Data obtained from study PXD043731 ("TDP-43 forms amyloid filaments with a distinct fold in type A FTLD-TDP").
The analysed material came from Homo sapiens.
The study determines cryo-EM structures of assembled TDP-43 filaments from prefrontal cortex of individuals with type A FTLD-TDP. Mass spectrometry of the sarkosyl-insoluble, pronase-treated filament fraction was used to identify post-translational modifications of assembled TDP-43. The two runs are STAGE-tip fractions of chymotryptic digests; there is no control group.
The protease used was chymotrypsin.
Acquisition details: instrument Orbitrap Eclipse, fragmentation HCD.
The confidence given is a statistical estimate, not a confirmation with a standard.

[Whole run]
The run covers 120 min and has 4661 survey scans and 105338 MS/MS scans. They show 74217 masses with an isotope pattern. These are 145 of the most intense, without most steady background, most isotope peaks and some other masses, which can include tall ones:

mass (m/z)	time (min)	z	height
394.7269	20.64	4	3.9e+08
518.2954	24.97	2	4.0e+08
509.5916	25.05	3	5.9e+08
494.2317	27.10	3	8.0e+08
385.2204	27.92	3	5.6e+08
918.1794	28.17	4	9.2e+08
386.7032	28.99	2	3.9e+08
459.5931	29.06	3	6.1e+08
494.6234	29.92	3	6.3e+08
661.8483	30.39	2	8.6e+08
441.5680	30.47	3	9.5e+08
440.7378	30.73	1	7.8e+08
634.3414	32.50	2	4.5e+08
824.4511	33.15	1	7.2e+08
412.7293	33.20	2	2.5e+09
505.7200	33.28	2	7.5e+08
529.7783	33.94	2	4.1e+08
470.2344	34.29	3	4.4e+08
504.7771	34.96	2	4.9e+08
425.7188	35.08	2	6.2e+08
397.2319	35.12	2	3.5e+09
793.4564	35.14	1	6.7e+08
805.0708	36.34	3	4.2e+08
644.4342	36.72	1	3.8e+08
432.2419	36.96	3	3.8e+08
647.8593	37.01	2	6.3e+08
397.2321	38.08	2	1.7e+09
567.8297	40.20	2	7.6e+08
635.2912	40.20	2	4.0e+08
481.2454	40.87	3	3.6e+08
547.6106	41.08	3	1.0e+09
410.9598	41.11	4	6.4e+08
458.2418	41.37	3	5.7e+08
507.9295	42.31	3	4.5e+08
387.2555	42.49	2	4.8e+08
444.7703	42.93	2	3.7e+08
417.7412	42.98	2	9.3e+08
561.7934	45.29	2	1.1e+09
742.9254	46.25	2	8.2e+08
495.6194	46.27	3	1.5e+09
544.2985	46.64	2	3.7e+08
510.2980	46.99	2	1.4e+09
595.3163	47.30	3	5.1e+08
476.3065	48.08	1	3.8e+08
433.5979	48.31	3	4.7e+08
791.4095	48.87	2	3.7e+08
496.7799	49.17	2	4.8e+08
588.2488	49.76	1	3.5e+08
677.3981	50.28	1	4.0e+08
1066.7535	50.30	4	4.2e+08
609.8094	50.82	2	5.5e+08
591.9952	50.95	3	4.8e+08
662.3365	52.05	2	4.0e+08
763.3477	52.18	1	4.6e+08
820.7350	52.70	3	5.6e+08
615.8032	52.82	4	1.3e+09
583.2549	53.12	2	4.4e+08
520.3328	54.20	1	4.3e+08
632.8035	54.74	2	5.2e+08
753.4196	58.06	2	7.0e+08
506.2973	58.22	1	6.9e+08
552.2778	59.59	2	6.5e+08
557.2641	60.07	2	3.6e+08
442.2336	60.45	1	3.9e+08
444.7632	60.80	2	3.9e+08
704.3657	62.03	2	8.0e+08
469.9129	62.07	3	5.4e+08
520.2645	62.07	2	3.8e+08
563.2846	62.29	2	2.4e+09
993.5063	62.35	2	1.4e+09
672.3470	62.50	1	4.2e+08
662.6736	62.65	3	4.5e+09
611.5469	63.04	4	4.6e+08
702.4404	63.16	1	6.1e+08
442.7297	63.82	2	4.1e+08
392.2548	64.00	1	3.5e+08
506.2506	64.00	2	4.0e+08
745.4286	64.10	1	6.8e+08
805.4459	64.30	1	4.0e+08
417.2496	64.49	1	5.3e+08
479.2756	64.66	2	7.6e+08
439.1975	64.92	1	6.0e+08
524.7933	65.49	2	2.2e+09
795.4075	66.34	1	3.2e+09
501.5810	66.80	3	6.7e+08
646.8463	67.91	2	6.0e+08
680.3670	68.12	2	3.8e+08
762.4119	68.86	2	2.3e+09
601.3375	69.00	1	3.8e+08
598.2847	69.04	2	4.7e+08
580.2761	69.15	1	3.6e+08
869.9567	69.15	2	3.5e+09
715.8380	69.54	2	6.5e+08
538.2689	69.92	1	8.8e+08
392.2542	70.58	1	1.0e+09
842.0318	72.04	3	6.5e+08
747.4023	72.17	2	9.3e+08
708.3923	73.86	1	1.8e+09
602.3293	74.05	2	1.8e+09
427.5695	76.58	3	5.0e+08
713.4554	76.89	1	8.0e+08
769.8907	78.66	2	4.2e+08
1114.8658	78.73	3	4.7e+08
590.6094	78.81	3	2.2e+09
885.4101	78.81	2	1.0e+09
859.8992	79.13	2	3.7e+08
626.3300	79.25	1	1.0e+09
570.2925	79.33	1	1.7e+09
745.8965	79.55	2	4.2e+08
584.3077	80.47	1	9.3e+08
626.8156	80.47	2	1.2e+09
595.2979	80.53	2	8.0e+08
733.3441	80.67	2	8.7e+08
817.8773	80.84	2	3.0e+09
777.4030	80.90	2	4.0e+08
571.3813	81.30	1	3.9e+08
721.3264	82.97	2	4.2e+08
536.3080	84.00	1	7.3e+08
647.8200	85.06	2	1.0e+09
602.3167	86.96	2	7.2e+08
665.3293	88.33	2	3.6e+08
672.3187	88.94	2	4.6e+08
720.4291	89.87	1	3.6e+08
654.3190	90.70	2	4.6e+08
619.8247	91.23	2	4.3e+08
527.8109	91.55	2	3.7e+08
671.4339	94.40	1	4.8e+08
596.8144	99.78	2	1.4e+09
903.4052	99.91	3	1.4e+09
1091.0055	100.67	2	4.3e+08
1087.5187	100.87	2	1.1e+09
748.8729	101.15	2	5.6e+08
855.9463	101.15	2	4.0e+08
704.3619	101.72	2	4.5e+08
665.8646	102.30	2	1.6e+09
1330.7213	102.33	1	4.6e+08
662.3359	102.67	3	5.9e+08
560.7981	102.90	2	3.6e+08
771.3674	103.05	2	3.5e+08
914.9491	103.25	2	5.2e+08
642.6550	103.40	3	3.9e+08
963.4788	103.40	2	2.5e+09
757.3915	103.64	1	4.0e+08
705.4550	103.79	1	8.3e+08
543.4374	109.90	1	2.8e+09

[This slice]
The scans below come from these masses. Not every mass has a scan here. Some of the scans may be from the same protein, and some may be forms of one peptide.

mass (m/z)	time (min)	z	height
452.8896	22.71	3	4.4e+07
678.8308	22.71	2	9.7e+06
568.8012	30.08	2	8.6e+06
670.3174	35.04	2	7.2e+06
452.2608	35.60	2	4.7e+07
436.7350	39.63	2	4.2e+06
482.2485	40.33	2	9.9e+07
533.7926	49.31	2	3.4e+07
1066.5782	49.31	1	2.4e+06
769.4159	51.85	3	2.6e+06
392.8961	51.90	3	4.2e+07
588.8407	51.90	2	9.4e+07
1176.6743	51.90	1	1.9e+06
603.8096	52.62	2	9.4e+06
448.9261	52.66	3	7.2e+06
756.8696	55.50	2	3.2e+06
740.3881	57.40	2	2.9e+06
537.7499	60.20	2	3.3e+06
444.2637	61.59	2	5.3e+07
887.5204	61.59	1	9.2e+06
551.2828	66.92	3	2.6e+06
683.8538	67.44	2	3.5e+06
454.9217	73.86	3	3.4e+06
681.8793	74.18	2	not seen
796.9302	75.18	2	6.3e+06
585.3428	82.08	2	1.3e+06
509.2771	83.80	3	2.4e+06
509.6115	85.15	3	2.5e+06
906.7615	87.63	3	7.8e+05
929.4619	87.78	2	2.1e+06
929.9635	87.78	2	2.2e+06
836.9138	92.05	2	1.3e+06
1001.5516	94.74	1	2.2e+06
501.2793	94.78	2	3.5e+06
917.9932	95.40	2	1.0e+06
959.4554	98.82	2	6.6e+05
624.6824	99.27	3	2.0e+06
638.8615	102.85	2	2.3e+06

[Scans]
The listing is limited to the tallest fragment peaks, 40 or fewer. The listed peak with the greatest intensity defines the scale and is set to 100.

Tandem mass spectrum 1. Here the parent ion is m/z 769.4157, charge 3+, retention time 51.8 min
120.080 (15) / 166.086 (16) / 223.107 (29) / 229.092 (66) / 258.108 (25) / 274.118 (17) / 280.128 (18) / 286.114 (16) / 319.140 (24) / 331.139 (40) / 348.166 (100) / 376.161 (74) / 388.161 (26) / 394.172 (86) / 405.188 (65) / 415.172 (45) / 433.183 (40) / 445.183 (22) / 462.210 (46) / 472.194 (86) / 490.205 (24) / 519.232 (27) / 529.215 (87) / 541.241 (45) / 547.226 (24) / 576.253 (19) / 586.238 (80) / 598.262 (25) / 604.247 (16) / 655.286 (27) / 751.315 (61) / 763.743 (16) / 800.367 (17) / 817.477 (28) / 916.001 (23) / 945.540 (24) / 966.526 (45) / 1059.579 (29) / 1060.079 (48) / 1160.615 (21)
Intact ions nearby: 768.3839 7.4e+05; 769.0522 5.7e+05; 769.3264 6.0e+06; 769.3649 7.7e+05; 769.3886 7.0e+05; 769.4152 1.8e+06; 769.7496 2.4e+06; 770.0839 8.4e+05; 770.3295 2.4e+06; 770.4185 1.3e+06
Proposed peptide: STSVTGSREIKSQQSEVTRIL
Certainty: fairly confident, 90%
Protein: SH3 domain-binding glutamic acid-rich-like protein 3 (SH3BGRL3, Q9H299)
Annotation: 817.477 y7, 945.540 y8, 1160.615 y10, 916.001 y16++, 966.526 y17++, 1059.579 y19++, 258.108 b3-H2O, 763.743 precursor-NH3+++, 1060.079 y19++ isotope

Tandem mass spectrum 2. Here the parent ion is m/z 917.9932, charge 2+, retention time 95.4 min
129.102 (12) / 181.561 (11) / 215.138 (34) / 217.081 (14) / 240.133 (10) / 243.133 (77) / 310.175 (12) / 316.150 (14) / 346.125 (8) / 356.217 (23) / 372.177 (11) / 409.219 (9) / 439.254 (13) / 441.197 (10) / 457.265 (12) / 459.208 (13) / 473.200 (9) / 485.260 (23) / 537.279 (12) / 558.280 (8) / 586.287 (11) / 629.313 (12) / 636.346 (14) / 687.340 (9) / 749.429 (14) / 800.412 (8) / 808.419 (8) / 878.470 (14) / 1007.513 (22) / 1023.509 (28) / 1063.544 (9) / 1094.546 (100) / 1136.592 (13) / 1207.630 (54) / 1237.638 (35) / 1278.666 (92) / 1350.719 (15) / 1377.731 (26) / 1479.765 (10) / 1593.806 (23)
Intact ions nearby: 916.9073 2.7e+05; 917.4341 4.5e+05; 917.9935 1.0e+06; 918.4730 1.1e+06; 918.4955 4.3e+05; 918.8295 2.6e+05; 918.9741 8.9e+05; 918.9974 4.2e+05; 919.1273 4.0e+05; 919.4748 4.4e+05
Proposed peptide: LELEITLSQEQIQKY
Certainty: confident, 99%
Protein: Reticulon-1 (RTN1, Q16799)
Annotation: 310.175 y2, 808.419 y6, 1023.509 y8, 1136.592 y9, 1237.638 y10, 1350.719 y11, 1479.765 y12, 243.133 b2, 356.217 b3, 485.260 b4, 215.138 a2, 457.265 a4, 372.177 internal ELE, 473.200 internal SQEQ

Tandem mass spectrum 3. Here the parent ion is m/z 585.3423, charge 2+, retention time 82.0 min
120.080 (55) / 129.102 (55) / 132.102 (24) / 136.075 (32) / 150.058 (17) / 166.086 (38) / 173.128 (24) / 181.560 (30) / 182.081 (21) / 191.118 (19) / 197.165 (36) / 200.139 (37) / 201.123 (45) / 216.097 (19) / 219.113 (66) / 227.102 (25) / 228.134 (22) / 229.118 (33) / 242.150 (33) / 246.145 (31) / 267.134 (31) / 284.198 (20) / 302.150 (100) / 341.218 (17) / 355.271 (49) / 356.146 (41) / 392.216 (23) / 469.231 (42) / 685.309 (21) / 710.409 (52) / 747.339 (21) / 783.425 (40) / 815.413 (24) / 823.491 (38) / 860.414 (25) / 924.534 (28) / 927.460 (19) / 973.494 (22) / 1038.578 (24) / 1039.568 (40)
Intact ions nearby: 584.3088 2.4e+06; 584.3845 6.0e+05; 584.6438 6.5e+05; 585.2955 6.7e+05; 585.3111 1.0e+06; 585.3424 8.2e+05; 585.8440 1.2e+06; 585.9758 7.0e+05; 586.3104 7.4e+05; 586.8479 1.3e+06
Proposed peptide: KILPEEITNL
Certainty: confident, 99%
Protein: Leucine-rich repeat-containing protein 40 (LRRC40, Q9H9A6)
Annotation: 132.102 y1, 246.145 y2, 815.413 y7, 355.271 b3, 710.409 b6, 823.491 b7, 924.534 b8, 1038.578 b9, 228.134 y2-H2O, 229.118 y2-NH3, 356.146 internal PEE, 469.231 internal LPEE

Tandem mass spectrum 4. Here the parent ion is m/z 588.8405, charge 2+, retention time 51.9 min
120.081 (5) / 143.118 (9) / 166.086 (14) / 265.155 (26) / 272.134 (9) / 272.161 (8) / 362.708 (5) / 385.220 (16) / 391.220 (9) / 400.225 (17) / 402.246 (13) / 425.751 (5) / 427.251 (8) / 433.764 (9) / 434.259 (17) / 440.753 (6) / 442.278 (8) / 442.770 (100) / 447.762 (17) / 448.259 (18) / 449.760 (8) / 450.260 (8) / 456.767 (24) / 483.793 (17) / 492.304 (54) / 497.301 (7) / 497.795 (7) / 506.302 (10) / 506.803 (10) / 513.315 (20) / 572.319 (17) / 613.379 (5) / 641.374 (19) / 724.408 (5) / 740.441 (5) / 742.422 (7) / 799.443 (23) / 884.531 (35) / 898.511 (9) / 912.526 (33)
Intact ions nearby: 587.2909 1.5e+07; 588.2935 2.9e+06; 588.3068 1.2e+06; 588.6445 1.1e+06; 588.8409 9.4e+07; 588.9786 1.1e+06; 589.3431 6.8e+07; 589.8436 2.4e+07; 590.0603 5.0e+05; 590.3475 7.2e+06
Proposed peptide: RDIKQTGIVF
Certainty: confident, 99%
Protein: Reticulon-1 (RTN1, Q16799)
Annotation: 166.086 y1, 265.155 y2, 272.134 b2, 385.220 b3, 513.315 b4, 641.374 b5, 742.422 b6, 799.443 b7, 400.225 b7++, 912.526 b8, 456.767 b8++, 506.302 b9++, 724.408 b6-H2O, 362.708 b6-H2O++, 391.220 b7-H2O++, 447.762 b8-H2O++, 497.301 b9-H2O++, 613.379 a5, 884.531 a8, 272.161 internal TGI, 120.081 immonium F, 448.259 b8-H2O++ isotope, 506.803 b9++ isotope

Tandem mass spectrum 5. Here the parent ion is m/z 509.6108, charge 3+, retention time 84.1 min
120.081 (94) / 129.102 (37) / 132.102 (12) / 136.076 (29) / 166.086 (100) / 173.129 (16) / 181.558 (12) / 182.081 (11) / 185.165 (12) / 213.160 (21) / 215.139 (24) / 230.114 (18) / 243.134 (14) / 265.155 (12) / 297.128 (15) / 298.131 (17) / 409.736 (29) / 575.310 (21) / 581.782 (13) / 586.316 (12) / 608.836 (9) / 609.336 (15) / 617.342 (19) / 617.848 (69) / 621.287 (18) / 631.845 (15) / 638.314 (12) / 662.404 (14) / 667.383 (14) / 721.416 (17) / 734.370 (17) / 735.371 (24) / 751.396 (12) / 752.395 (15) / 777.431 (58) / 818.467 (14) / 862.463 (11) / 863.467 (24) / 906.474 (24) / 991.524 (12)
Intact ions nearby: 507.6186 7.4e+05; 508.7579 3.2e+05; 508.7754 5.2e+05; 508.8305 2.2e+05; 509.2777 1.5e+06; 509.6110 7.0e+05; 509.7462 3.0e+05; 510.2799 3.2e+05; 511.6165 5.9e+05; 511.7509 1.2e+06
Proposed peptide: YWRDIKQTGIVF at M+1
Certainty: fairly confident, 90%
Protein: Reticulon-1 (RTN1, Q16799)
Annotation: 166.086 y1, 265.155 y2, 621.287 b4, 734.370 b5, 862.463 b6, 120.081 immonium F, 136.076 immonium Y, 735.371 b5 isotope, 863.467 b6 isotope

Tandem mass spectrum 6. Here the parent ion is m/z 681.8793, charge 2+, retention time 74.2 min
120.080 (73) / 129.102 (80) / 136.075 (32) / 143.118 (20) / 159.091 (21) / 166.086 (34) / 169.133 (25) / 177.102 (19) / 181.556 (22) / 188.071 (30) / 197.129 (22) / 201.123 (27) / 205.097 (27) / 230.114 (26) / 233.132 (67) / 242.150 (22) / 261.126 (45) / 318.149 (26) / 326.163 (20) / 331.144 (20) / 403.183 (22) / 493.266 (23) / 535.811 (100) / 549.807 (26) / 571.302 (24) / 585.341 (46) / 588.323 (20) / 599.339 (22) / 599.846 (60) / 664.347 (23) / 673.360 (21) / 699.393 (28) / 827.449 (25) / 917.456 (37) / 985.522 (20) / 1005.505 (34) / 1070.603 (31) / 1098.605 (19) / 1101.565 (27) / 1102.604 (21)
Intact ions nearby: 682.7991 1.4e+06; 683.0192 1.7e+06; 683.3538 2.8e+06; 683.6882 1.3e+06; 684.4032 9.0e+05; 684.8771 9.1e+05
Compared with scan 4, the neutral mass is about 186.08 Da heavier. Recurring here: that scan's y1. Shifted by that mass, divided by the ion's charge: that scan's b3 to 571.302 (b4 here), b4 to 699.393 (b5 here), b5 to 827.449 (b6 here), b7 to 985.522 (b8 here), b7++ to 493.266 (b8++ here).
Proposed peptide: WRDIKQTGIVF
Certainty: confident, 99%
Protein: Reticulon-1 (RTN1, Q16799)
Annotation: 166.086 y1, 571.302 b4, 699.393 b5, 827.449 b6, 985.522 b8, 493.266 b8++, 1098.605 b9, 549.807 b9++, 599.339 b10++, 326.163 b2-NH3, 1070.603 a9, 673.360 precursor-NH3++, 120.080 immonium F, 159.091 immonium W

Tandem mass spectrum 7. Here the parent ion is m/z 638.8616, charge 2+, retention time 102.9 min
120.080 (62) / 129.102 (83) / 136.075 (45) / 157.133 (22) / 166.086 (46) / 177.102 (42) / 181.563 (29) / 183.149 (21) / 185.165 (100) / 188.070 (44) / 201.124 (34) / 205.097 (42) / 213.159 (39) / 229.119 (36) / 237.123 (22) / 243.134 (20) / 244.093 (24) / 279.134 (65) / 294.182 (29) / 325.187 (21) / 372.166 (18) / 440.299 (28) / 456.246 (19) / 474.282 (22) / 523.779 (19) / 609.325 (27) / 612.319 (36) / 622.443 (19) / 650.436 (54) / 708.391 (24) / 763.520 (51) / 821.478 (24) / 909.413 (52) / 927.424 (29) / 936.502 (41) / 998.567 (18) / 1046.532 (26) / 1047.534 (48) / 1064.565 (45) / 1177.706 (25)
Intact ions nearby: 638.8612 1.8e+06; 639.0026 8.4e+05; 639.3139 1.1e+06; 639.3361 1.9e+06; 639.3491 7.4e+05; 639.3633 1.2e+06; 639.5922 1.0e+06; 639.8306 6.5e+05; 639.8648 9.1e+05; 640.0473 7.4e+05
Proposed peptide: LVQDLVDSLKF
Certainty: confident, 99%
Protein: Reticulon-1 (RTN1, Q16799)
Annotation: 166.086 y1, 294.182 y2, 609.325 y5, 708.391 y6, 821.478 y7, 936.502 y8, 1064.565 y9, 213.159 b2, 456.246 b4, 1047.534 y9-NH3, 523.779 y9-H2O++, 185.165 a2, 120.080 immonium F

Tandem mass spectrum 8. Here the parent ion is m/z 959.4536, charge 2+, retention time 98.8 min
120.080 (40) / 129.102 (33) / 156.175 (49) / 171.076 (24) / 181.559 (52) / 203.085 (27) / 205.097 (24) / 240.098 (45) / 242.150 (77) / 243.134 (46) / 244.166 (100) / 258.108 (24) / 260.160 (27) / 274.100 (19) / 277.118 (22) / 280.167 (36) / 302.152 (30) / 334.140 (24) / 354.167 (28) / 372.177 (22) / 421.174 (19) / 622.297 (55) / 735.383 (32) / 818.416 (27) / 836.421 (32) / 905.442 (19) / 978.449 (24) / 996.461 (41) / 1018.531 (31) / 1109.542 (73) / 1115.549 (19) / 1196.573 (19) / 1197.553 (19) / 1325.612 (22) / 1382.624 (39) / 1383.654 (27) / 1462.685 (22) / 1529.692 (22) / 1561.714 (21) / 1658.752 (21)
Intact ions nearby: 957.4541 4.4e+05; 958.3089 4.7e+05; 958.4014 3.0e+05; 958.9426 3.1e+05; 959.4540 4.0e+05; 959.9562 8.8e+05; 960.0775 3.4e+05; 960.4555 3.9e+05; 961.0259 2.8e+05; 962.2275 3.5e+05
Proposed peptide: LQHNELTC[+57.0215]ISEGFEQL
Certainty: confident, 99%
Protein: Leucine-rich repeat-containing protein 40 (LRRC40, Q9H9A6)
Annotation: 260.160 y2, 242.150 b2, 622.297 b5, 735.383 b6, 836.421 b7, 996.461 b8, 1109.542 b9, 1196.573 b10, 1325.612 b11, 1382.624 b12, 1529.692 b13, 1658.752 b14, 243.134 y2-NH3, 372.177 y3-NH3, 905.442 y8-NH3, 818.416 b7-H2O, 978.449 b8-H2O, 205.097 internal GF, 240.098 internal EQ-H2O, 258.108 internal EQ, 277.118 internal FE, 334.140 internal EGF, 421.174 internal SEGF, 120.080 immonium F

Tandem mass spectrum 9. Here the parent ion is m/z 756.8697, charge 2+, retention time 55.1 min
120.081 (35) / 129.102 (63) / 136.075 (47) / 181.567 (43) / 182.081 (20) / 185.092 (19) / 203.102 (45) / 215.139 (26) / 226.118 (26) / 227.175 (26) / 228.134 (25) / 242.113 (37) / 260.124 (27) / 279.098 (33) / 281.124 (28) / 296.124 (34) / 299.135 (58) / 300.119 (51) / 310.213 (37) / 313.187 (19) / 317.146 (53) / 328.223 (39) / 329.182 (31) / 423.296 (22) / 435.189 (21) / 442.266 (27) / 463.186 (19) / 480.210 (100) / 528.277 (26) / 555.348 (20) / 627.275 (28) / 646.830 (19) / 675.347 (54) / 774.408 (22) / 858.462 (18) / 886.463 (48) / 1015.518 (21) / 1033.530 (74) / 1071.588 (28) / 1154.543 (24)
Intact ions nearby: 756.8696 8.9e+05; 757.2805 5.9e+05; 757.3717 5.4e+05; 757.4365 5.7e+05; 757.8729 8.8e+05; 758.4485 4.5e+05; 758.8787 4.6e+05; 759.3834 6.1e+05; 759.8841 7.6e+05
Proposed peptide: TGTVGDKAGVFPSNY
Certainty: fairly confident, 90%
Protein: Intersectin-1 (ITSN1, Q15811)
Annotation: 182.081 y1, 296.124 y2, 480.210 y4, 627.275 y5, 1154.543 y11, 260.124 b3, 886.463 b10, 1033.530 b11, 279.098 y2-NH3, 463.186 y4-NH3, 242.113 b3-H2O, 1015.518 b11-H2O, 858.462 a10, 228.134 internal AGV, 281.124 internal PSN-H2O, 299.135 internal PSN, 120.081 immonium F, 136.075 immonium Y

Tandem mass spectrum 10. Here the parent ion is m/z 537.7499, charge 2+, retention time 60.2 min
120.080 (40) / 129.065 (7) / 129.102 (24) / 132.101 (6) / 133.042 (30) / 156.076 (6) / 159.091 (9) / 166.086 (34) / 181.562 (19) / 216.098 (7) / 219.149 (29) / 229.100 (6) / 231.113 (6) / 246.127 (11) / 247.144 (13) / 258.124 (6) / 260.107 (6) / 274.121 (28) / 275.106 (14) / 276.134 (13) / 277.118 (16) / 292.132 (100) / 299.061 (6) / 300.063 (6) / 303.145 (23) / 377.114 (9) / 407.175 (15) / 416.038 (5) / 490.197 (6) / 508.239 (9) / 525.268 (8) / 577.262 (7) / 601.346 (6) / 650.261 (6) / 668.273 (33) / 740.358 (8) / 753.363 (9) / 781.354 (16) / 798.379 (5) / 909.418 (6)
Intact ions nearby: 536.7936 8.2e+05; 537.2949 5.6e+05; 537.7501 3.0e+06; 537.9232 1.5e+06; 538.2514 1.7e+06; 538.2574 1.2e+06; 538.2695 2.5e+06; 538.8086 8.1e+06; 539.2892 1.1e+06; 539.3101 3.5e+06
Proposed peptide: KYTDC[+57.0215]LQF
Certainty: confident, 99%
Protein: Reticulon-1 (RTN1, Q16799)
Annotation: 166.086 y1, 508.239 b4, 668.273 b5, 781.354 b6, 909.418 b7, 276.134 y2-H2O, 277.118 y2-NH3, 650.261 b5-H2O, 753.363 a6, 377.114 internal TDC[+57.0215], 490.197 internal TDC[+57.0215]L, 120.080 immonium F, 133.042 immonium C(cam)

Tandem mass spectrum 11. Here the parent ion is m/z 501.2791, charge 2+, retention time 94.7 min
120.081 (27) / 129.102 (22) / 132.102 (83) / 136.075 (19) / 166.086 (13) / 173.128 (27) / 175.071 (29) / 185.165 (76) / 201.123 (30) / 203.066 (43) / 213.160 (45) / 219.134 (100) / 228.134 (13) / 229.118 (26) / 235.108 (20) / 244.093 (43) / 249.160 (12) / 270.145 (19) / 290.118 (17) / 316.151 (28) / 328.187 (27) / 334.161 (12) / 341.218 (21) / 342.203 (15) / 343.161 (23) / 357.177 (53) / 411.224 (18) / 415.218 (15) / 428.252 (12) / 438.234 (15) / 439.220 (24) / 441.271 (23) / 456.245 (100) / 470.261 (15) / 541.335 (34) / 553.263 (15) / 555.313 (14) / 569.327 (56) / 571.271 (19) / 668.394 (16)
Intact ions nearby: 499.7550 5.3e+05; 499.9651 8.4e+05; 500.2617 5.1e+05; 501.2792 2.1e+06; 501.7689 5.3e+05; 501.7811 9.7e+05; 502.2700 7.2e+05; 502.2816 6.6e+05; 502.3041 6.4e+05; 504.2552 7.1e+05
Relative to scan 7, this peptide measures about 275.16 Da lighter. Recurring here: that scan's b2 and b4. Moved by the same mass: that scan's y5 to 334.161 (y3 here).
Proposed peptide: LVQDLVDSL
Certainty: confident, 98%
Protein: Reticulon-1 (RTN1, Q16799)
Annotation: 132.102 y1, 219.134 y2, 334.161 y3, 213.160 b2, 341.218 b3, 456.245 b4, 569.327 b5, 668.394 b6, 201.123 y2-H2O, 316.151 y3-H2O, 415.218 y4-H2O, 438.234 b4-H2O, 439.220 b4-NH3, 185.165 a2, 428.252 a4, 541.335 a5, 175.071 internal DS-CO, 203.066 internal DS, 228.134 internal VQ, 229.118 internal DL, 244.093 internal QD, 328.187 internal DLV, 343.161 internal VQD, 357.177 internal QDL

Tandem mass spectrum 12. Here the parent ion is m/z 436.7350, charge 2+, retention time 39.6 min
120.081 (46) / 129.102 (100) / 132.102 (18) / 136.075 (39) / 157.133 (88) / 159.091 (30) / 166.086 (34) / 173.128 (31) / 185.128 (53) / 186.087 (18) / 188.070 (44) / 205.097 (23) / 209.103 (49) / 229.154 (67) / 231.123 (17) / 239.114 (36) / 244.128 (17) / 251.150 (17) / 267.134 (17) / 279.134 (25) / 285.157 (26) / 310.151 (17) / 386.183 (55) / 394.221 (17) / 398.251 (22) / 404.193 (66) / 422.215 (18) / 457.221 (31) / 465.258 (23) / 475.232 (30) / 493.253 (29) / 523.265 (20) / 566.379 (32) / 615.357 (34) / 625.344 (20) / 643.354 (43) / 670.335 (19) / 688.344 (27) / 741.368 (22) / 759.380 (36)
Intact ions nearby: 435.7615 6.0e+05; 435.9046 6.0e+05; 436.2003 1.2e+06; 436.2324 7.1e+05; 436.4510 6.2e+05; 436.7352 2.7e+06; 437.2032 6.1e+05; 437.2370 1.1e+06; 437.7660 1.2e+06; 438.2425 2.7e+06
Proposed peptide: IANVAHTF
Certainty: confident, 98%
Protein: Proliferation-associated protein 2G4 (PA2G4, Q9UQ80)
Annotation: 166.086 y1, 267.134 y2, 404.193 y3, 475.232 y4, 688.344 y6, 759.380 y7, 185.128 b2, 386.183 y3-H2O, 457.221 y4-H2O, 670.335 y6-H2O, 741.368 y7-H2O, 157.133 a2, 285.157 internal ANV, 310.151 internal AHT, 422.215 internal NVAH, 120.081 immonium F

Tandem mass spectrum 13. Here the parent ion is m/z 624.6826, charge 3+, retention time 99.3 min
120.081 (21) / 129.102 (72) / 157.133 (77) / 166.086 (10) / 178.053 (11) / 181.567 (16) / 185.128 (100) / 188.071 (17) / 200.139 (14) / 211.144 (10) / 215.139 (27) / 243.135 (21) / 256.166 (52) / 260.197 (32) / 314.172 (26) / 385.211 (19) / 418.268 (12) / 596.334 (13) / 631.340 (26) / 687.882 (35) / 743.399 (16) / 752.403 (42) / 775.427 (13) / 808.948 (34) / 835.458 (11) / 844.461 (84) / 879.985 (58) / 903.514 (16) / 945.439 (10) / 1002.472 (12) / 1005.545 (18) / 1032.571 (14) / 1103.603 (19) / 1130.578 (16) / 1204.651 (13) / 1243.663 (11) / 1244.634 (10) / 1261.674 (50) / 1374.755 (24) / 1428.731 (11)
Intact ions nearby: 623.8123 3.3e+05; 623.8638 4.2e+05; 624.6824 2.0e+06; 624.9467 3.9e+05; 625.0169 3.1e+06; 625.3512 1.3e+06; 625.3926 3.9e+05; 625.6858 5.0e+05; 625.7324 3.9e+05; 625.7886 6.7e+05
Proposed peptide: IAALELGTAEKDLESAKL
Certainty: confident, 99%
Protein: Rap1 GTPase-GDP dissociation stimulator 1 (RAP1GDS1, P52306)
Annotation: 260.197 y2, 418.268 y4, 775.427 y7, 903.514 y8, 1032.571 y9, 1103.603 y10, 1204.651 y11, 1261.674 y12, 631.340 y12++, 1374.755 y13, 687.882 y13++, 752.403 y14++, 808.948 y15++, 844.461 y16++, 879.985 y17++, 185.128 b2, 256.166 b3, 1243.663 y12-H2O, 1244.634 y12-NH3, 743.399 y14-H2O++, 835.458 y16-H2O++, 157.133 a2, 200.139 internal AK, 215.139 internal LE-CO, 243.135 internal LE, 314.172 internal ALE, 385.211 internal AALE

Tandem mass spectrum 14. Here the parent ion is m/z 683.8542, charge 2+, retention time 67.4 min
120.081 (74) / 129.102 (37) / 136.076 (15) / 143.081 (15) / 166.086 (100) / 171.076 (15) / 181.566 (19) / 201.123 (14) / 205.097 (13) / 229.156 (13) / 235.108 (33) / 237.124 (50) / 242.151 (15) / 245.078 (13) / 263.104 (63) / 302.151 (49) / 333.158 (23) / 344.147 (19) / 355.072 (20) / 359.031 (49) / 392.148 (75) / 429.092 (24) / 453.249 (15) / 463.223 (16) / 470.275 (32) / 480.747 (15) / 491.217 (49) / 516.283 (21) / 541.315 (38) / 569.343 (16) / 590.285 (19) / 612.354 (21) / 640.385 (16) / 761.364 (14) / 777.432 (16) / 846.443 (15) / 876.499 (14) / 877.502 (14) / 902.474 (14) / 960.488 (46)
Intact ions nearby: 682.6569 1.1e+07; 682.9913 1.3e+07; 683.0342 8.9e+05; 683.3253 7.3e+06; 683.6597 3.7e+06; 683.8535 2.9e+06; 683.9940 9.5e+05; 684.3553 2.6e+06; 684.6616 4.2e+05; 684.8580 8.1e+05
Proposed peptide: FDEVVKQNVAAF
Certainty: confident, 99%
Protein: Coenzyme Q-binding protein COQ10 homolog A, mitochondrial (COQ10A, Q96MF6)
Annotation: 166.086 y1, 237.124 y2, 777.432 y7, 876.499 y8, 263.104 b2, 392.148 b3, 491.217 b4, 590.285 b5, 846.443 b7, 960.488 b8, 480.747 b8++, 235.108 a2, 463.223 a4, 143.081 internal AA, 242.151 internal VAA, 245.078 internal DE, 344.147 internal DEV, 470.275 internal VKQN, 120.081 immonium F, 877.502 y8 isotope

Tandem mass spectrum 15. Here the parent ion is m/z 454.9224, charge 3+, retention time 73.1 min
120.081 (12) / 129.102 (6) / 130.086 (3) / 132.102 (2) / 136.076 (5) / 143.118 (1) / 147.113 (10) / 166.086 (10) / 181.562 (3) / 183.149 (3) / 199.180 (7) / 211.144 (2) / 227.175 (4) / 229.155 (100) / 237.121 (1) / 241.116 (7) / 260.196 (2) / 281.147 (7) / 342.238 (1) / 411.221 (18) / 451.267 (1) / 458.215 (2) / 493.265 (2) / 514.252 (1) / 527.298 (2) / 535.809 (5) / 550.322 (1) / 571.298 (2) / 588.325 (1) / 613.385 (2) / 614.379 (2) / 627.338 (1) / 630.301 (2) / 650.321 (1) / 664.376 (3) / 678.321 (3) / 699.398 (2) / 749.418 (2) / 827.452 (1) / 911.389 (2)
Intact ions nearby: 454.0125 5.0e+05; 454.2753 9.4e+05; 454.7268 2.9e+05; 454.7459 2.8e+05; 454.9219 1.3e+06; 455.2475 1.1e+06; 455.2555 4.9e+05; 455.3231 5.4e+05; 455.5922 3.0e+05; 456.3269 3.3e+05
Same neutral mass as scan 6, at another charge. The peaks in common include scan 6's b4, b5, b6, b8++ and y1.
Proposed peptide: WRDIKQTGIVF
Certainty: fairly confident, 90%
Protein: Reticulon-1 (RTN1, Q16799)
Annotation: 166.086 y1, 458.215 b3, 571.298 b4, 699.398 b5, 827.452 b6, 493.265 b8++, 120.081 immonium F

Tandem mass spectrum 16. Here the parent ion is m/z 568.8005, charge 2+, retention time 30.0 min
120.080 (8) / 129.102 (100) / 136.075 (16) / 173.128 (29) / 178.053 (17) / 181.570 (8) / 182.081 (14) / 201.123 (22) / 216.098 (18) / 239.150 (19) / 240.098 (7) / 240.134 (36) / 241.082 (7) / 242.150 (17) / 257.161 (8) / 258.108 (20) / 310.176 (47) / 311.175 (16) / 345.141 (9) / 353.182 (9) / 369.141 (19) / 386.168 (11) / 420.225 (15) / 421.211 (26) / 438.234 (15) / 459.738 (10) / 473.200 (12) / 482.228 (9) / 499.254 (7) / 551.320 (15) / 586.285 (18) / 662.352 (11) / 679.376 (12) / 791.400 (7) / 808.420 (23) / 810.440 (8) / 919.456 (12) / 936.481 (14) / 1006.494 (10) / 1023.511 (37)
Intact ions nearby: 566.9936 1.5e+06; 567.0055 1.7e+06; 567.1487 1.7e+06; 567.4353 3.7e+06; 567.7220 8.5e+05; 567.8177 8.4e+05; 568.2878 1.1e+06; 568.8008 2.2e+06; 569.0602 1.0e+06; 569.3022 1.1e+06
Relative to scan 2, this peptide measures about 698.39 Da lighter. Shared peaks include that scan's y2, y6 and y8.
Proposed peptide: LSQEQIQKY
Certainty: confident, 99%
Protein: Reticulon-1 (RTN1, Q16799)
Annotation: 182.081 y1, 310.176 y2, 438.234 y3, 551.320 y4, 679.376 y5, 808.420 y6, 936.481 y7, 1023.511 y8, 201.123 b2, 586.285 b5, 420.225 y3-H2O, 421.211 y3-NH3, 662.352 y5-NH3, 791.400 y6-NH3, 919.456 y7-NH3, 459.738 y7-H2O++, 1006.494 y8-NH3, 311.175 b3-H2O, 173.128 a2, 216.098 internal SQ, 240.098 internal QE-H2O, 242.150 internal QI, 257.161 internal QK, 258.108 internal QE, 345.141 internal SQE, 386.168 internal QEQ, 473.200 internal SQEQ, 499.254 internal QEQI, 136.075 immonium Y

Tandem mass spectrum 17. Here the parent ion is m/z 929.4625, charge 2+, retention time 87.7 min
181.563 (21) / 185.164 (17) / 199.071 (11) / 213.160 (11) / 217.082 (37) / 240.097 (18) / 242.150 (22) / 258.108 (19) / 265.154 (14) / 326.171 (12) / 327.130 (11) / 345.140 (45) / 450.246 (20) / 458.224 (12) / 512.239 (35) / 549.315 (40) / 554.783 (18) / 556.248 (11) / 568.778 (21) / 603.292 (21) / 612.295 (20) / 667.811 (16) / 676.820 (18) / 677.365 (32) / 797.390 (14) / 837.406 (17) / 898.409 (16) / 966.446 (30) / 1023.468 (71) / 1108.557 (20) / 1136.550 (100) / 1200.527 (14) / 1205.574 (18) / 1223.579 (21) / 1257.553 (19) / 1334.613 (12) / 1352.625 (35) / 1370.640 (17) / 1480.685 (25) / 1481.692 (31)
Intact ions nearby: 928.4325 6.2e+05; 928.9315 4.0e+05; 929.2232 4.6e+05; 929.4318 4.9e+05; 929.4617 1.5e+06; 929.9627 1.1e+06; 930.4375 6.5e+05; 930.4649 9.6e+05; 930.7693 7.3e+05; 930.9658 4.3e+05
Proposed peptide: IQAHVQC[+57.0215]EGLSEQLVF
Certainty: confident, 99%
Protein: Intersectin-1 (ITSN1, Q15811)
Annotation: 265.154 y2, 242.150 b2, 450.246 b4, 549.315 b5, 837.406 b7, 966.446 b8, 1023.468 b9, 512.239 b9++, 1136.550 b10, 568.778 b10++, 1223.579 b11, 612.295 b11++, 1352.625 b12, 676.820 b12++, 1480.685 b13, 797.390 b14++, 1205.574 b11-H2O, 603.292 b11-H2O++, 1334.613 b12-H2O, 667.811 b12-H2O++, 1108.557 a10, 185.164 internal LV-CO, 199.071 internal SE-H2O, 213.160 internal LV, 217.082 internal SE, 240.097 internal EQ-H2O, 258.108 internal EQ, 327.130 internal SEQ-H2O, 345.140 internal SEQ, 458.224 internal LSEQ, 1481.692 b13 isotope

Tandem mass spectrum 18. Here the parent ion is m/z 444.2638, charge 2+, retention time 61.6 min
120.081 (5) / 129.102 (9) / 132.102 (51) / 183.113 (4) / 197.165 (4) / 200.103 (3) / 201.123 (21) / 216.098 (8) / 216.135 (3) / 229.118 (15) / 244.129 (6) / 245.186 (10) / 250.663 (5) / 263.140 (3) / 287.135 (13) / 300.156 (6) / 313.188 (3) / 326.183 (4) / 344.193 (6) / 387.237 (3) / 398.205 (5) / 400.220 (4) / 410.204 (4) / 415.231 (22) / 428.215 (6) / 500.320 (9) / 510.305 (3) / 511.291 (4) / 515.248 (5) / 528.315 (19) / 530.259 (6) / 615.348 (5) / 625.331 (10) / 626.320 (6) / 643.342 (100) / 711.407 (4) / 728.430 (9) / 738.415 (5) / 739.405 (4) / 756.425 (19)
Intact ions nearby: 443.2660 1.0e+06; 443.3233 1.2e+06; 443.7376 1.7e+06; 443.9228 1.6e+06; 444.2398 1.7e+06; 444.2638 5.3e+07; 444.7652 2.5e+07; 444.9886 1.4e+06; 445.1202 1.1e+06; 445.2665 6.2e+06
Proposed peptide: KSQAIDLL
Certainty: confident, 99%
Protein: a variant or close relative of Reticulon-1 (RTN1, Q16799)
Annotation: 132.102 y1, 245.186 y2, 216.135 b2, 344.193 b3, 415.231 b4, 528.315 b5, 643.342 b6, 756.425 b7, 326.183 b3-H2O, 398.205 b4-NH3, 510.305 b5-H2O, 511.291 b5-NH3, 625.331 b6-H2O, 626.320 b6-NH3, 738.415 b7-H2O, 739.405 b7-NH3, 387.237 a4, 500.320 a5, 615.348 a6, 728.430 a7, 200.103 internal QA, 201.123 internal ID-CO, 216.098 internal SQ, 229.118 internal ID, 287.135 internal SQA, 300.156 internal AID, 313.188 internal QAI, 400.220 internal SQAI, 428.215 internal QAID

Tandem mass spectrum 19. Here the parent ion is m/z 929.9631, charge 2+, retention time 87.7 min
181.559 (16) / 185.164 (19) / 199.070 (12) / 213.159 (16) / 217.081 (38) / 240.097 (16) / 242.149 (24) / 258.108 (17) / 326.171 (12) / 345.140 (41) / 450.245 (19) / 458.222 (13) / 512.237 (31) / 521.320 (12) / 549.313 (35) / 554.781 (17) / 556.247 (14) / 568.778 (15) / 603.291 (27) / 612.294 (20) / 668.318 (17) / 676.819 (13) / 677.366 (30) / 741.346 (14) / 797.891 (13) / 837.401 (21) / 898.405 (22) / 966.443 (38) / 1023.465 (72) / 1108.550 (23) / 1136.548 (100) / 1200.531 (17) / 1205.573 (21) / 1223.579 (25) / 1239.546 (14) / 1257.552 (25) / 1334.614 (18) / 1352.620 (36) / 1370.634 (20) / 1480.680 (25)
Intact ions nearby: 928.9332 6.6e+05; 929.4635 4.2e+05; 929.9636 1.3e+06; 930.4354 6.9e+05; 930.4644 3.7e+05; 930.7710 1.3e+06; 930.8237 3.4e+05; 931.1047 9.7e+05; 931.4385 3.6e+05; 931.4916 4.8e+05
Proposed peptide: IQAHVQC[+57.0215]EGLSEQLVF at M+1
Certainty: confident, 99%
Protein: Intersectin-1 (ITSN1, Q15811)
Annotation: 242.149 b2, 450.245 b4, 549.313 b5, 677.366 b6, 837.401 b7, 966.443 b8, 1023.465 b9, 512.237 b9++, 1136.548 b10, 568.778 b10++, 1223.579 b11, 612.294 b11++, 1352.620 b12, 676.819 b12++, 1480.680 b13, 1205.573 b11-H2O, 603.291 b11-H2O++, 1334.614 b12-H2O, 521.320 a5, 1108.550 a10, 185.164 internal LV-CO, 199.070 internal SE-H2O, 213.159 internal LV, 217.081 internal SE, 240.097 internal EQ-H2O, 258.108 internal EQ, 345.140 internal SEQ, 458.222 internal LSEQ

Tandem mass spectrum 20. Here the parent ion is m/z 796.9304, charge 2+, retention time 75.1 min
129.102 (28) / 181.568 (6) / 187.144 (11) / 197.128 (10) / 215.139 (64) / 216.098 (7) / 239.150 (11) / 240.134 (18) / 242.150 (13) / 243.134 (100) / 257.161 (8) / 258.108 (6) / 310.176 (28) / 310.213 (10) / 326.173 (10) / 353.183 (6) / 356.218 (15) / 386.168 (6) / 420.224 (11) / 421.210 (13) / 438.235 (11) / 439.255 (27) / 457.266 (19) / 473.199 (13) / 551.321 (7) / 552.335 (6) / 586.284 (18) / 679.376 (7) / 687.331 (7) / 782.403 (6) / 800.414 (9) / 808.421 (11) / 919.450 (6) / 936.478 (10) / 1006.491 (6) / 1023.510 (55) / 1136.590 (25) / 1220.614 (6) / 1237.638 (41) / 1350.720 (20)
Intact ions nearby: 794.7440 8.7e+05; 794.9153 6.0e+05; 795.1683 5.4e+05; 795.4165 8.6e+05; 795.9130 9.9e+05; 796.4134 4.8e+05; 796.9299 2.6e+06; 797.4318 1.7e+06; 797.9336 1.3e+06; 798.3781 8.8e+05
Relative to scan 2, the neutral mass is about 242.13 Da lighter. Shared peaks include scan 2's b2, b3, y2, y6, y8, y9, y10 and y11.
Proposed peptide: LEITLSQEQIQKY
Certainty: confident, 99%
Protein: Reticulon-1 (RTN1, Q16799)
Annotation: 310.176 y2, 438.235 y3, 551.321 y4, 679.376 y5, 808.421 y6, 936.478 y7, 1023.510 y8, 1136.590 y9, 1237.638 y10, 1350.720 y11, 243.134 b2, 356.218 b3, 457.266 b4, 420.224 y3-H2O, 421.210 y3-NH3, 919.450 y7-NH3, 1006.491 y8-NH3, 1220.614 y10-NH3, 439.255 b4-H2O, 552.335 b5-H2O, 215.139 a2, 216.098 internal SQ, 242.150 internal QI, 257.161 internal QK, 258.108 internal QE, 386.168 internal QEQ, 473.199 internal SQEQ

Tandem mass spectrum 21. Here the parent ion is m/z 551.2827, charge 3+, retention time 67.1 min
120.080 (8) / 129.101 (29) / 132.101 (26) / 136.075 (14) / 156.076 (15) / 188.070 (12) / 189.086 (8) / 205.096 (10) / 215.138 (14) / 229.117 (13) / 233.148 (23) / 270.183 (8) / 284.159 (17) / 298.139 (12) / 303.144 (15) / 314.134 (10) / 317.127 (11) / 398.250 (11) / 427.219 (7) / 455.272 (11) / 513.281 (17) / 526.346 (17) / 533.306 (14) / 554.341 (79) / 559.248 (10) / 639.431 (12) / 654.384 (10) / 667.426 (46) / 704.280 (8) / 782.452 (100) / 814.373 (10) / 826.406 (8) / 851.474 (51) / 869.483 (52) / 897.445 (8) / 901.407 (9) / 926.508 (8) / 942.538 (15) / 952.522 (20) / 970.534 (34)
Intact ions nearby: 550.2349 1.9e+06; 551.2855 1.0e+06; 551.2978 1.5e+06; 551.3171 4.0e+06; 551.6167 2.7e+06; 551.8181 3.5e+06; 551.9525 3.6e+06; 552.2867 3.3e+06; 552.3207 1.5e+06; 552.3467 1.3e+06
Proposed peptide: VKLPTDPSGDEPIFH
Certainty: fairly confident, 90%
Protein: Intersectin-1 (ITSN1, Q15811)
Annotation: 156.076 y1, 303.144 y2, 513.281 y4, 814.373 y7, 901.407 y8, 270.183 b5++, 654.384 b6, 120.080 immonium F

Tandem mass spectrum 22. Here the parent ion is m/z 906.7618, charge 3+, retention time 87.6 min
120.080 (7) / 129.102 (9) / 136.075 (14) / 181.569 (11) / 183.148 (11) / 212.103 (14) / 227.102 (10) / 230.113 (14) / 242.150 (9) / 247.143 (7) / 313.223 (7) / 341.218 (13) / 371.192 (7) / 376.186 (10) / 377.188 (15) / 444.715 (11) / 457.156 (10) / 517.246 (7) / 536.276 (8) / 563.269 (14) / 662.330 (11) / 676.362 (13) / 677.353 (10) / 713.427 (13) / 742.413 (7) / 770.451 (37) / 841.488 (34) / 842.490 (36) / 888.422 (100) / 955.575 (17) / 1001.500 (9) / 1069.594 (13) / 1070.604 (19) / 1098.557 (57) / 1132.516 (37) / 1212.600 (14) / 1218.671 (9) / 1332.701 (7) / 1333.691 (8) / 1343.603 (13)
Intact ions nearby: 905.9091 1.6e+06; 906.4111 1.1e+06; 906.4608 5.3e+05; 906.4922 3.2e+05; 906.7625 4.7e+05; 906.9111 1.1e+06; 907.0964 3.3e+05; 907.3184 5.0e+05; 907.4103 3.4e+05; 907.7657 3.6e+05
Proposed peptide: KAIFDTPDEDPNYNPLPEERPGGF
Certainty: fairly confident, 90%
Protein: Derlin-2 (DERL2, Q9GZP9)
Annotation: 377.188 y4, 662.330 y6, 888.422 y8, 444.715 y8++, 1001.500 y9, 1098.557 y10, 1212.600 y11, 313.223 b3, 676.362 b6, 1132.516 b10, 1343.603 b12, 212.103 internal PN, 227.102 internal PE, 376.186 internal IFD, 457.156 internal PDED, 120.080 immonium F, 136.075 immonium Y
Likely co-fragmented peptide: GC[+57.0215]DM[+15.9949]DFDIAGPSIRGAL (2+), giving 713.427 y7, 770.451 y8, 841.488 y9, 1069.594 y11

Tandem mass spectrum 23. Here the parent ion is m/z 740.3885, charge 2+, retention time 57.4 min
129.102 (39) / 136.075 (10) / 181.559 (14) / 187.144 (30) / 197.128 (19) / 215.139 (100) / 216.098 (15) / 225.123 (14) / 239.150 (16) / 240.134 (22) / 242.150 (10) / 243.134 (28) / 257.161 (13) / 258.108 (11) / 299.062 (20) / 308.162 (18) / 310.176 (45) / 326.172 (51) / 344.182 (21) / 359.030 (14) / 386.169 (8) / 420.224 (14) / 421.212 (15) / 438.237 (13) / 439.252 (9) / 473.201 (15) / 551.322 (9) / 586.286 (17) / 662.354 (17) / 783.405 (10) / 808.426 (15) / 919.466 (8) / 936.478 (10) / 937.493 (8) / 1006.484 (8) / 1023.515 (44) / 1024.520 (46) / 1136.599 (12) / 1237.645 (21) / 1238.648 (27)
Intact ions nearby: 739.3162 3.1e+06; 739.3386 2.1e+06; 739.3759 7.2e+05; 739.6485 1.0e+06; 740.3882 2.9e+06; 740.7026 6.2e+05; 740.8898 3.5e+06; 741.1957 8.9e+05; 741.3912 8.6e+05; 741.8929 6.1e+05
Compared with scan 20, this peptide measures about 113.08 Da lighter. Recurring here: that scan's y2, y3, y4, y6, y7, y8, y9 and y10. Shifted by that mass: scan 20's b3 to 243.134 (b2 here), b4 to 344.182 (b3 here).
Proposed peptide: EITLSQEQIQKY
Certainty: confident, 99%
Protein: Reticulon-1 (RTN1, Q16799)
Annotation: 310.176 y2, 438.237 y3, 551.322 y4, 808.426 y6, 936.478 y7, 1023.515 y8, 1136.599 y9, 1237.645 y10, 243.134 b2, 344.182 b3, 420.224 y3-H2O, 421.212 y3-NH3, 662.354 y5-NH3, 1006.484 y8-NH3, 225.123 b2-H2O, 326.172 b3-H2O, 439.252 b4-H2O, 215.139 a2, 216.098 internal SQ, 242.150 internal QI, 257.161 internal QK, 258.108 internal QE, 386.169 internal QEQ, 473.201 internal SQEQ, 136.075 immonium Y, 1024.520 y8 isotope, 1238.648 y10 isotope

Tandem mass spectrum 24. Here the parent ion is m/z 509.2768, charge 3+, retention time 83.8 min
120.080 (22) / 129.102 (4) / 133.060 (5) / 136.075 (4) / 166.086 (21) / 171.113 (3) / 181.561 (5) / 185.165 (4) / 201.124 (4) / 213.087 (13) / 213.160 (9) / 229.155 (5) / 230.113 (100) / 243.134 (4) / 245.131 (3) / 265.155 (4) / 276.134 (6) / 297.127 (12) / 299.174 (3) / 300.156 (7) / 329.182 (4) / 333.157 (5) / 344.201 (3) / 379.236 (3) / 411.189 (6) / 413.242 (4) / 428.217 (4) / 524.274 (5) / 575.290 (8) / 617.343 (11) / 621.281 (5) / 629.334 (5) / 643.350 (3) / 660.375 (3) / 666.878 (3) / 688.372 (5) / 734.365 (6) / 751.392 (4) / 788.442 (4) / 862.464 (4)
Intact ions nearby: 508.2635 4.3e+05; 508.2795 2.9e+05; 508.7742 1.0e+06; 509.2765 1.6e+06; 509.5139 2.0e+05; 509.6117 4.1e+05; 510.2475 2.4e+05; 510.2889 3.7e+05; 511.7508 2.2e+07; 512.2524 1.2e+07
Against scan 15, the neutral mass is about 163.06 Da heavier. Recurring here: scan 15's y1. Shifted by that mass: that scan's b3 to 621.281 (b4 here), b4 to 734.365 (b5 here), b5 to 862.464 (b6 here).
Proposed peptide: YWRDIKQTGIVF
Certainty: fairly confident, 90%
Protein: Reticulon-1 (RTN1, Q16799)
Annotation: 166.086 y1, 265.155 y2, 621.281 b4, 734.365 b5, 862.464 b6, 120.080 immonium F, 136.075 immonium Y

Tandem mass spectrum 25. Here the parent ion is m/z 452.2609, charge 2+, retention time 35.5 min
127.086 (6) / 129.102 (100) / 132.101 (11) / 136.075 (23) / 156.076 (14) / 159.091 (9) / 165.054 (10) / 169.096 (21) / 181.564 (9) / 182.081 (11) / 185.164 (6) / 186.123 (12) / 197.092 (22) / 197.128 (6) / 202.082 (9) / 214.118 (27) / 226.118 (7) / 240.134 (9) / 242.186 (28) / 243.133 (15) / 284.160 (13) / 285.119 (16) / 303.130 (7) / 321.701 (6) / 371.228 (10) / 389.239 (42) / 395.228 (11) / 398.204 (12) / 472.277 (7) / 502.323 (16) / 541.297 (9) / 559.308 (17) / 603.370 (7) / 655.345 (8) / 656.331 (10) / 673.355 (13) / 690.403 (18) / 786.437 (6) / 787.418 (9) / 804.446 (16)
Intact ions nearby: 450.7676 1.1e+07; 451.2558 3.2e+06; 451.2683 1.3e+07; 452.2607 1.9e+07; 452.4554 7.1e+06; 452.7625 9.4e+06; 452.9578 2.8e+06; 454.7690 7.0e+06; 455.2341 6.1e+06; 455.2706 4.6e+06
Proposed peptide: VNSTLKEL
Certainty: confident, 99%
Protein: Reticulon-1 (RTN1, Q16799)
Annotation: 132.101 y1, 389.239 y3, 502.323 y4, 603.370 y5, 690.403 y6, 804.446 y7, 214.118 b2, 243.133 y2-H2O, 371.228 y3-H2O, 786.437 y7-H2O, 787.418 y7-NH3, 197.092 b2-NH3, 186.123 a2, 285.119 internal NST-H2O, 303.130 internal NST, 472.277 internal TLKE

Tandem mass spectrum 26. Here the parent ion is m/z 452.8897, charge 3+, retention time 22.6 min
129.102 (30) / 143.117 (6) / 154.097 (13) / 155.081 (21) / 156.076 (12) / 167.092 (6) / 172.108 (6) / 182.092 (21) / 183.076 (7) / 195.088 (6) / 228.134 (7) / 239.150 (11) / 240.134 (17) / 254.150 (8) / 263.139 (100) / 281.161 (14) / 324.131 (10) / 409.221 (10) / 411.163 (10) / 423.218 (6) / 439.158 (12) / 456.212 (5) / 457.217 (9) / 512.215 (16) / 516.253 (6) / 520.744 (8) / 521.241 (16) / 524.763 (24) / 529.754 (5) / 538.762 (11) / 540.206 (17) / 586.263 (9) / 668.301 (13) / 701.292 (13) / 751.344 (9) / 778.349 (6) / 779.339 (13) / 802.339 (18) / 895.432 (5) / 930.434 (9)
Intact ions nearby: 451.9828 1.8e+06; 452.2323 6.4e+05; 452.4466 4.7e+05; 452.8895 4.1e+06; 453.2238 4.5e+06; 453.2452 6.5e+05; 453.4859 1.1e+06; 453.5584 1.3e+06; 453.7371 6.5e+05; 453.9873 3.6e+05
Proposed peptide: QAVQKTDEGHPF
Certainty: confident, 98%
Protein: Reticulon-1 (RTN1, Q16799)
Annotation: 263.139 y2, 457.217 y4, 586.263 y5, 701.292 y6, 802.339 y7, 930.434 y8, 529.754 y9++, 520.744 y9-H2O++, 521.241 y9-NH3++, 182.092 b2-H2O, 183.076 b2-NH3, 281.161 b3-H2O, 409.221 b4-H2O, 538.762 b10-H2O++, 172.108 a2, 167.092 internal GH-CO, 195.088 internal GH, 228.134 internal VQ, 324.131 internal EGH, 439.158 internal DEGH

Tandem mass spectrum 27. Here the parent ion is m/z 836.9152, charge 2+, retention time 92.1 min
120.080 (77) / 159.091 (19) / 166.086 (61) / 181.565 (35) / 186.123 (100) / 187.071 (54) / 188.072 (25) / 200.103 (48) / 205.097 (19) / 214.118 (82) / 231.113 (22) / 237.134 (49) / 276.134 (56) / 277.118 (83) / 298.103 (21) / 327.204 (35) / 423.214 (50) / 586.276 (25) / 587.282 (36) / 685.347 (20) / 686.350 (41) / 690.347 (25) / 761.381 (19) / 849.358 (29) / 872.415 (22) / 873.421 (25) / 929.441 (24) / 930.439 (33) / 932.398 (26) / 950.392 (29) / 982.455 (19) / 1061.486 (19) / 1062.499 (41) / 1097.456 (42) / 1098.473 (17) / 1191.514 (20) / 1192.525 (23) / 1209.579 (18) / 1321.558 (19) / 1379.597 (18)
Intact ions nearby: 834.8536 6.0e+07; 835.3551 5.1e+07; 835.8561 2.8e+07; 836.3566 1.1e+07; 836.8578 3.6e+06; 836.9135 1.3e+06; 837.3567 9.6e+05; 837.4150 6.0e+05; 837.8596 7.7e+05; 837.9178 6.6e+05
Proposed peptide: NVLYEKEGEFVAQF
Certainty: fairly confident, 90%
Protein: Proliferation-associated protein 2G4 (PA2G4, Q9UQ80)
Annotation: 166.086 y1, 214.118 b2, 327.204 b3, 1062.499 b9, 1209.579 b10, 690.347 b12++, 276.134 y2-H2O, 277.118 y2-NH3, 186.123 a2, 120.080 immonium F

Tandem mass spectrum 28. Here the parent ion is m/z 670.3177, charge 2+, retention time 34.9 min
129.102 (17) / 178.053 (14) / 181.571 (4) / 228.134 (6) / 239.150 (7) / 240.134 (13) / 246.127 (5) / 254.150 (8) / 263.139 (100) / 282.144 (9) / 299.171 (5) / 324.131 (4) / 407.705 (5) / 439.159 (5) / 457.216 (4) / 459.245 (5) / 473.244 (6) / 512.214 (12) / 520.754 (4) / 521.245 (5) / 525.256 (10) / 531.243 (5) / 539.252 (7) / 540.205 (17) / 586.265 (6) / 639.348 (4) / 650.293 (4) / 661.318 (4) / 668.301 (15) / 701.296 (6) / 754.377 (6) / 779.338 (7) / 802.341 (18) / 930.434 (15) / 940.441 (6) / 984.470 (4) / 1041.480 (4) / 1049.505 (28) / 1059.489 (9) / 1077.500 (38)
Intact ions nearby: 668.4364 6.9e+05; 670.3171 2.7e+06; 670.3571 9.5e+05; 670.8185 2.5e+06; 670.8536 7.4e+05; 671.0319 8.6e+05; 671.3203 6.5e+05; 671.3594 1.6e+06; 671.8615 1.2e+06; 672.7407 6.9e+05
Compared with scan 26, the neutral mass is about 17.03 Da lighter. Recurring here: scan 26's y2, y4, y5, y6, y7 and y8.
Proposed peptide: [-17.0265]-QAVQKTDEGHPF
Certainty: confident, 99%
Protein: Reticulon-1 (RTN1, Q16799)
Annotation: 263.139 y2, 457.216 y4, 586.265 y5, 701.296 y6, 802.341 y7, 930.434 y8, 282.144 b3, 639.348 b6, 754.377 b7, 940.441 b9, 1077.500 b10, 539.252 b10++, 1041.480 y9-NH3, 1059.489 b10-H2O, 254.150 a3, 1049.505 a10, 661.318 precursor-H2O++, 228.134 internal VQ, 299.171 internal AVQ, 324.131 internal EGH, 439.159 internal DEGH

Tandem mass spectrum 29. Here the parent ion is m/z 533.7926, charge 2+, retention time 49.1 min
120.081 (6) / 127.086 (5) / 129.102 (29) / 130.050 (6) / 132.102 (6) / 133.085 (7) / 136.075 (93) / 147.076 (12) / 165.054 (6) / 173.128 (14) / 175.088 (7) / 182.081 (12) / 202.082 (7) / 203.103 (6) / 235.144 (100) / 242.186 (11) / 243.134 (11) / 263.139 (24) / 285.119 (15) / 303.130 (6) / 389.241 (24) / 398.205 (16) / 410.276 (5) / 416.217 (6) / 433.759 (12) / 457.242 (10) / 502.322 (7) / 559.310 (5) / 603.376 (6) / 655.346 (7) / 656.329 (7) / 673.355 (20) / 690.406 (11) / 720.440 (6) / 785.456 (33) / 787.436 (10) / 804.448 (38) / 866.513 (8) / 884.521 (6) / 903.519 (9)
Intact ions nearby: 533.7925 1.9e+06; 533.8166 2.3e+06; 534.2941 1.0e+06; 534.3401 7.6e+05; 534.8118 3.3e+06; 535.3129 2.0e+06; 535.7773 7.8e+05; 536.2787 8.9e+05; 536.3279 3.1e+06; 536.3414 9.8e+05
Against scan 25, this peptide measures about 163.06 Da heavier. The peaks in common include that scan's y1, y3, y4, y5, y6 and y7.
Proposed peptide: YVNSTLKEL
Certainty: confident, 99%
Protein: Reticulon-1 (RTN1, Q16799)
Annotation: 132.102 y1, 389.241 y3, 502.322 y4, 603.376 y5, 690.406 y6, 804.448 y7, 903.519 y8, 263.139 b2, 243.134 y2-H2O, 235.144 a2, 202.082 internal NS, 242.186 internal LK, 285.119 internal NST-H2O, 303.130 internal NST, 416.217 internal NSTL, 136.075 immonium Y

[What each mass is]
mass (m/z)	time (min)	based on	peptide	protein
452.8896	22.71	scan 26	QAVQKTDEGHPF	RTN1
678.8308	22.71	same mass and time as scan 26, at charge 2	QAVQKTDEGHPF	RTN1
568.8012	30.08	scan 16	LSQEQIQKY	RTN1
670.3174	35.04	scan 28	[-17.0265]-QAVQKTDEGHPF	RTN1
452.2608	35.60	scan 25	VNSTLKEL	RTN1
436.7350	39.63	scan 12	IANVAHTF	PA2G4
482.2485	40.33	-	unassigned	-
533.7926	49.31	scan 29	YVNSTLKEL	RTN1
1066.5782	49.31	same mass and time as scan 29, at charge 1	YVNSTLKEL	RTN1
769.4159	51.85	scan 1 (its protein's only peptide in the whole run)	STSVTGSREIKSQQSEVTRIL	SH3BGRL3 (rests on one peptide)
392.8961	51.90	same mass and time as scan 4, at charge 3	RDIKQTGIVF	RTN1
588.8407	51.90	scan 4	RDIKQTGIVF	RTN1
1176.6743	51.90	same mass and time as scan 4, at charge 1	RDIKQTGIVF	RTN1
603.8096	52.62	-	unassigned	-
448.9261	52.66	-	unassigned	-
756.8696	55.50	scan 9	TGTVGDKAGVFPSNY	ITSN1
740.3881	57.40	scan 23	EITLSQEQIQKY	RTN1
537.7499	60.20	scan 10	KYTDC[+57.0215]LQF	RTN1
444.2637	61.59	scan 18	KSQAIDLL	a variant or close relative of RTN1
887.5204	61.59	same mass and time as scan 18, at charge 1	KSQAIDLL	a variant or close relative of RTN1
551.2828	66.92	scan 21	VKLPTDPSGDEPIFH	ITSN1
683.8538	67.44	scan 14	FDEVVKQNVAAF	COQ10A
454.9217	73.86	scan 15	WRDIKQTGIVF	RTN1
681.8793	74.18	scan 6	WRDIKQTGIVF	RTN1
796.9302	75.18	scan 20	LEITLSQEQIQKY	RTN1
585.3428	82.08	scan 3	KILPEEITNL	LRRC40
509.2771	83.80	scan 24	YWRDIKQTGIVF	RTN1
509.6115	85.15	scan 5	YWRDIKQTGIVF at M+1	RTN1
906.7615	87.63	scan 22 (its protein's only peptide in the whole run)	KAIFDTPDEDPNYNPLPEERPGGF	DERL2 (rests on one peptide)
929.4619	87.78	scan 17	IQAHVQC[+57.0215]EGLSEQLVF	ITSN1
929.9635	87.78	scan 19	IQAHVQC[+57.0215]EGLSEQLVF at M+1	ITSN1
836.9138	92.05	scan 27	NVLYEKEGEFVAQF	PA2G4
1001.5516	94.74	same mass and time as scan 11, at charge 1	LVQDLVDSL	RTN1
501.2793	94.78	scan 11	LVQDLVDSL	RTN1
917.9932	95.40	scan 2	LELEITLSQEQIQKY	RTN1
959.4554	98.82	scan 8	LQHNELTC[+57.0215]ISEGFEQL	LRRC40
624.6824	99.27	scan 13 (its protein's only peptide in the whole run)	IAALELGTAEKDLESAKL	RAP1GDS1 (rests on one peptide)
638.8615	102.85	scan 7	LVQDLVDSLKF	RTN1

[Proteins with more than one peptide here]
- Scans 2, 4, 5, 6, 7, 10, 11, 15, 16, 18, 20, 23, 24, 25, 26, 28 and 29: 14 peptides of Reticulon-1 (RTN1, Q16799) or of its close relatives.
- Scans 3 and 8: 2 peptides of Leucine-rich repeat-containing protein 40 (LRRC40, Q9H9A6). These scans cover residues 141-150 and 158-173 of its 602 residues.
- Scans 9, 17, 19 and 21: 3 peptides of Intersectin-1 (ITSN1, Q15811). These scans cover residues 1040-1054, 1436-1451 and 1527-1541 of its 1721 residues.
- Scans 12 and 27: 2 peptides of Proliferation-associated protein 2G4 (PA2G4, Q9UQ80). These scans cover residues 118-125 and 306-319 of its 394 residues.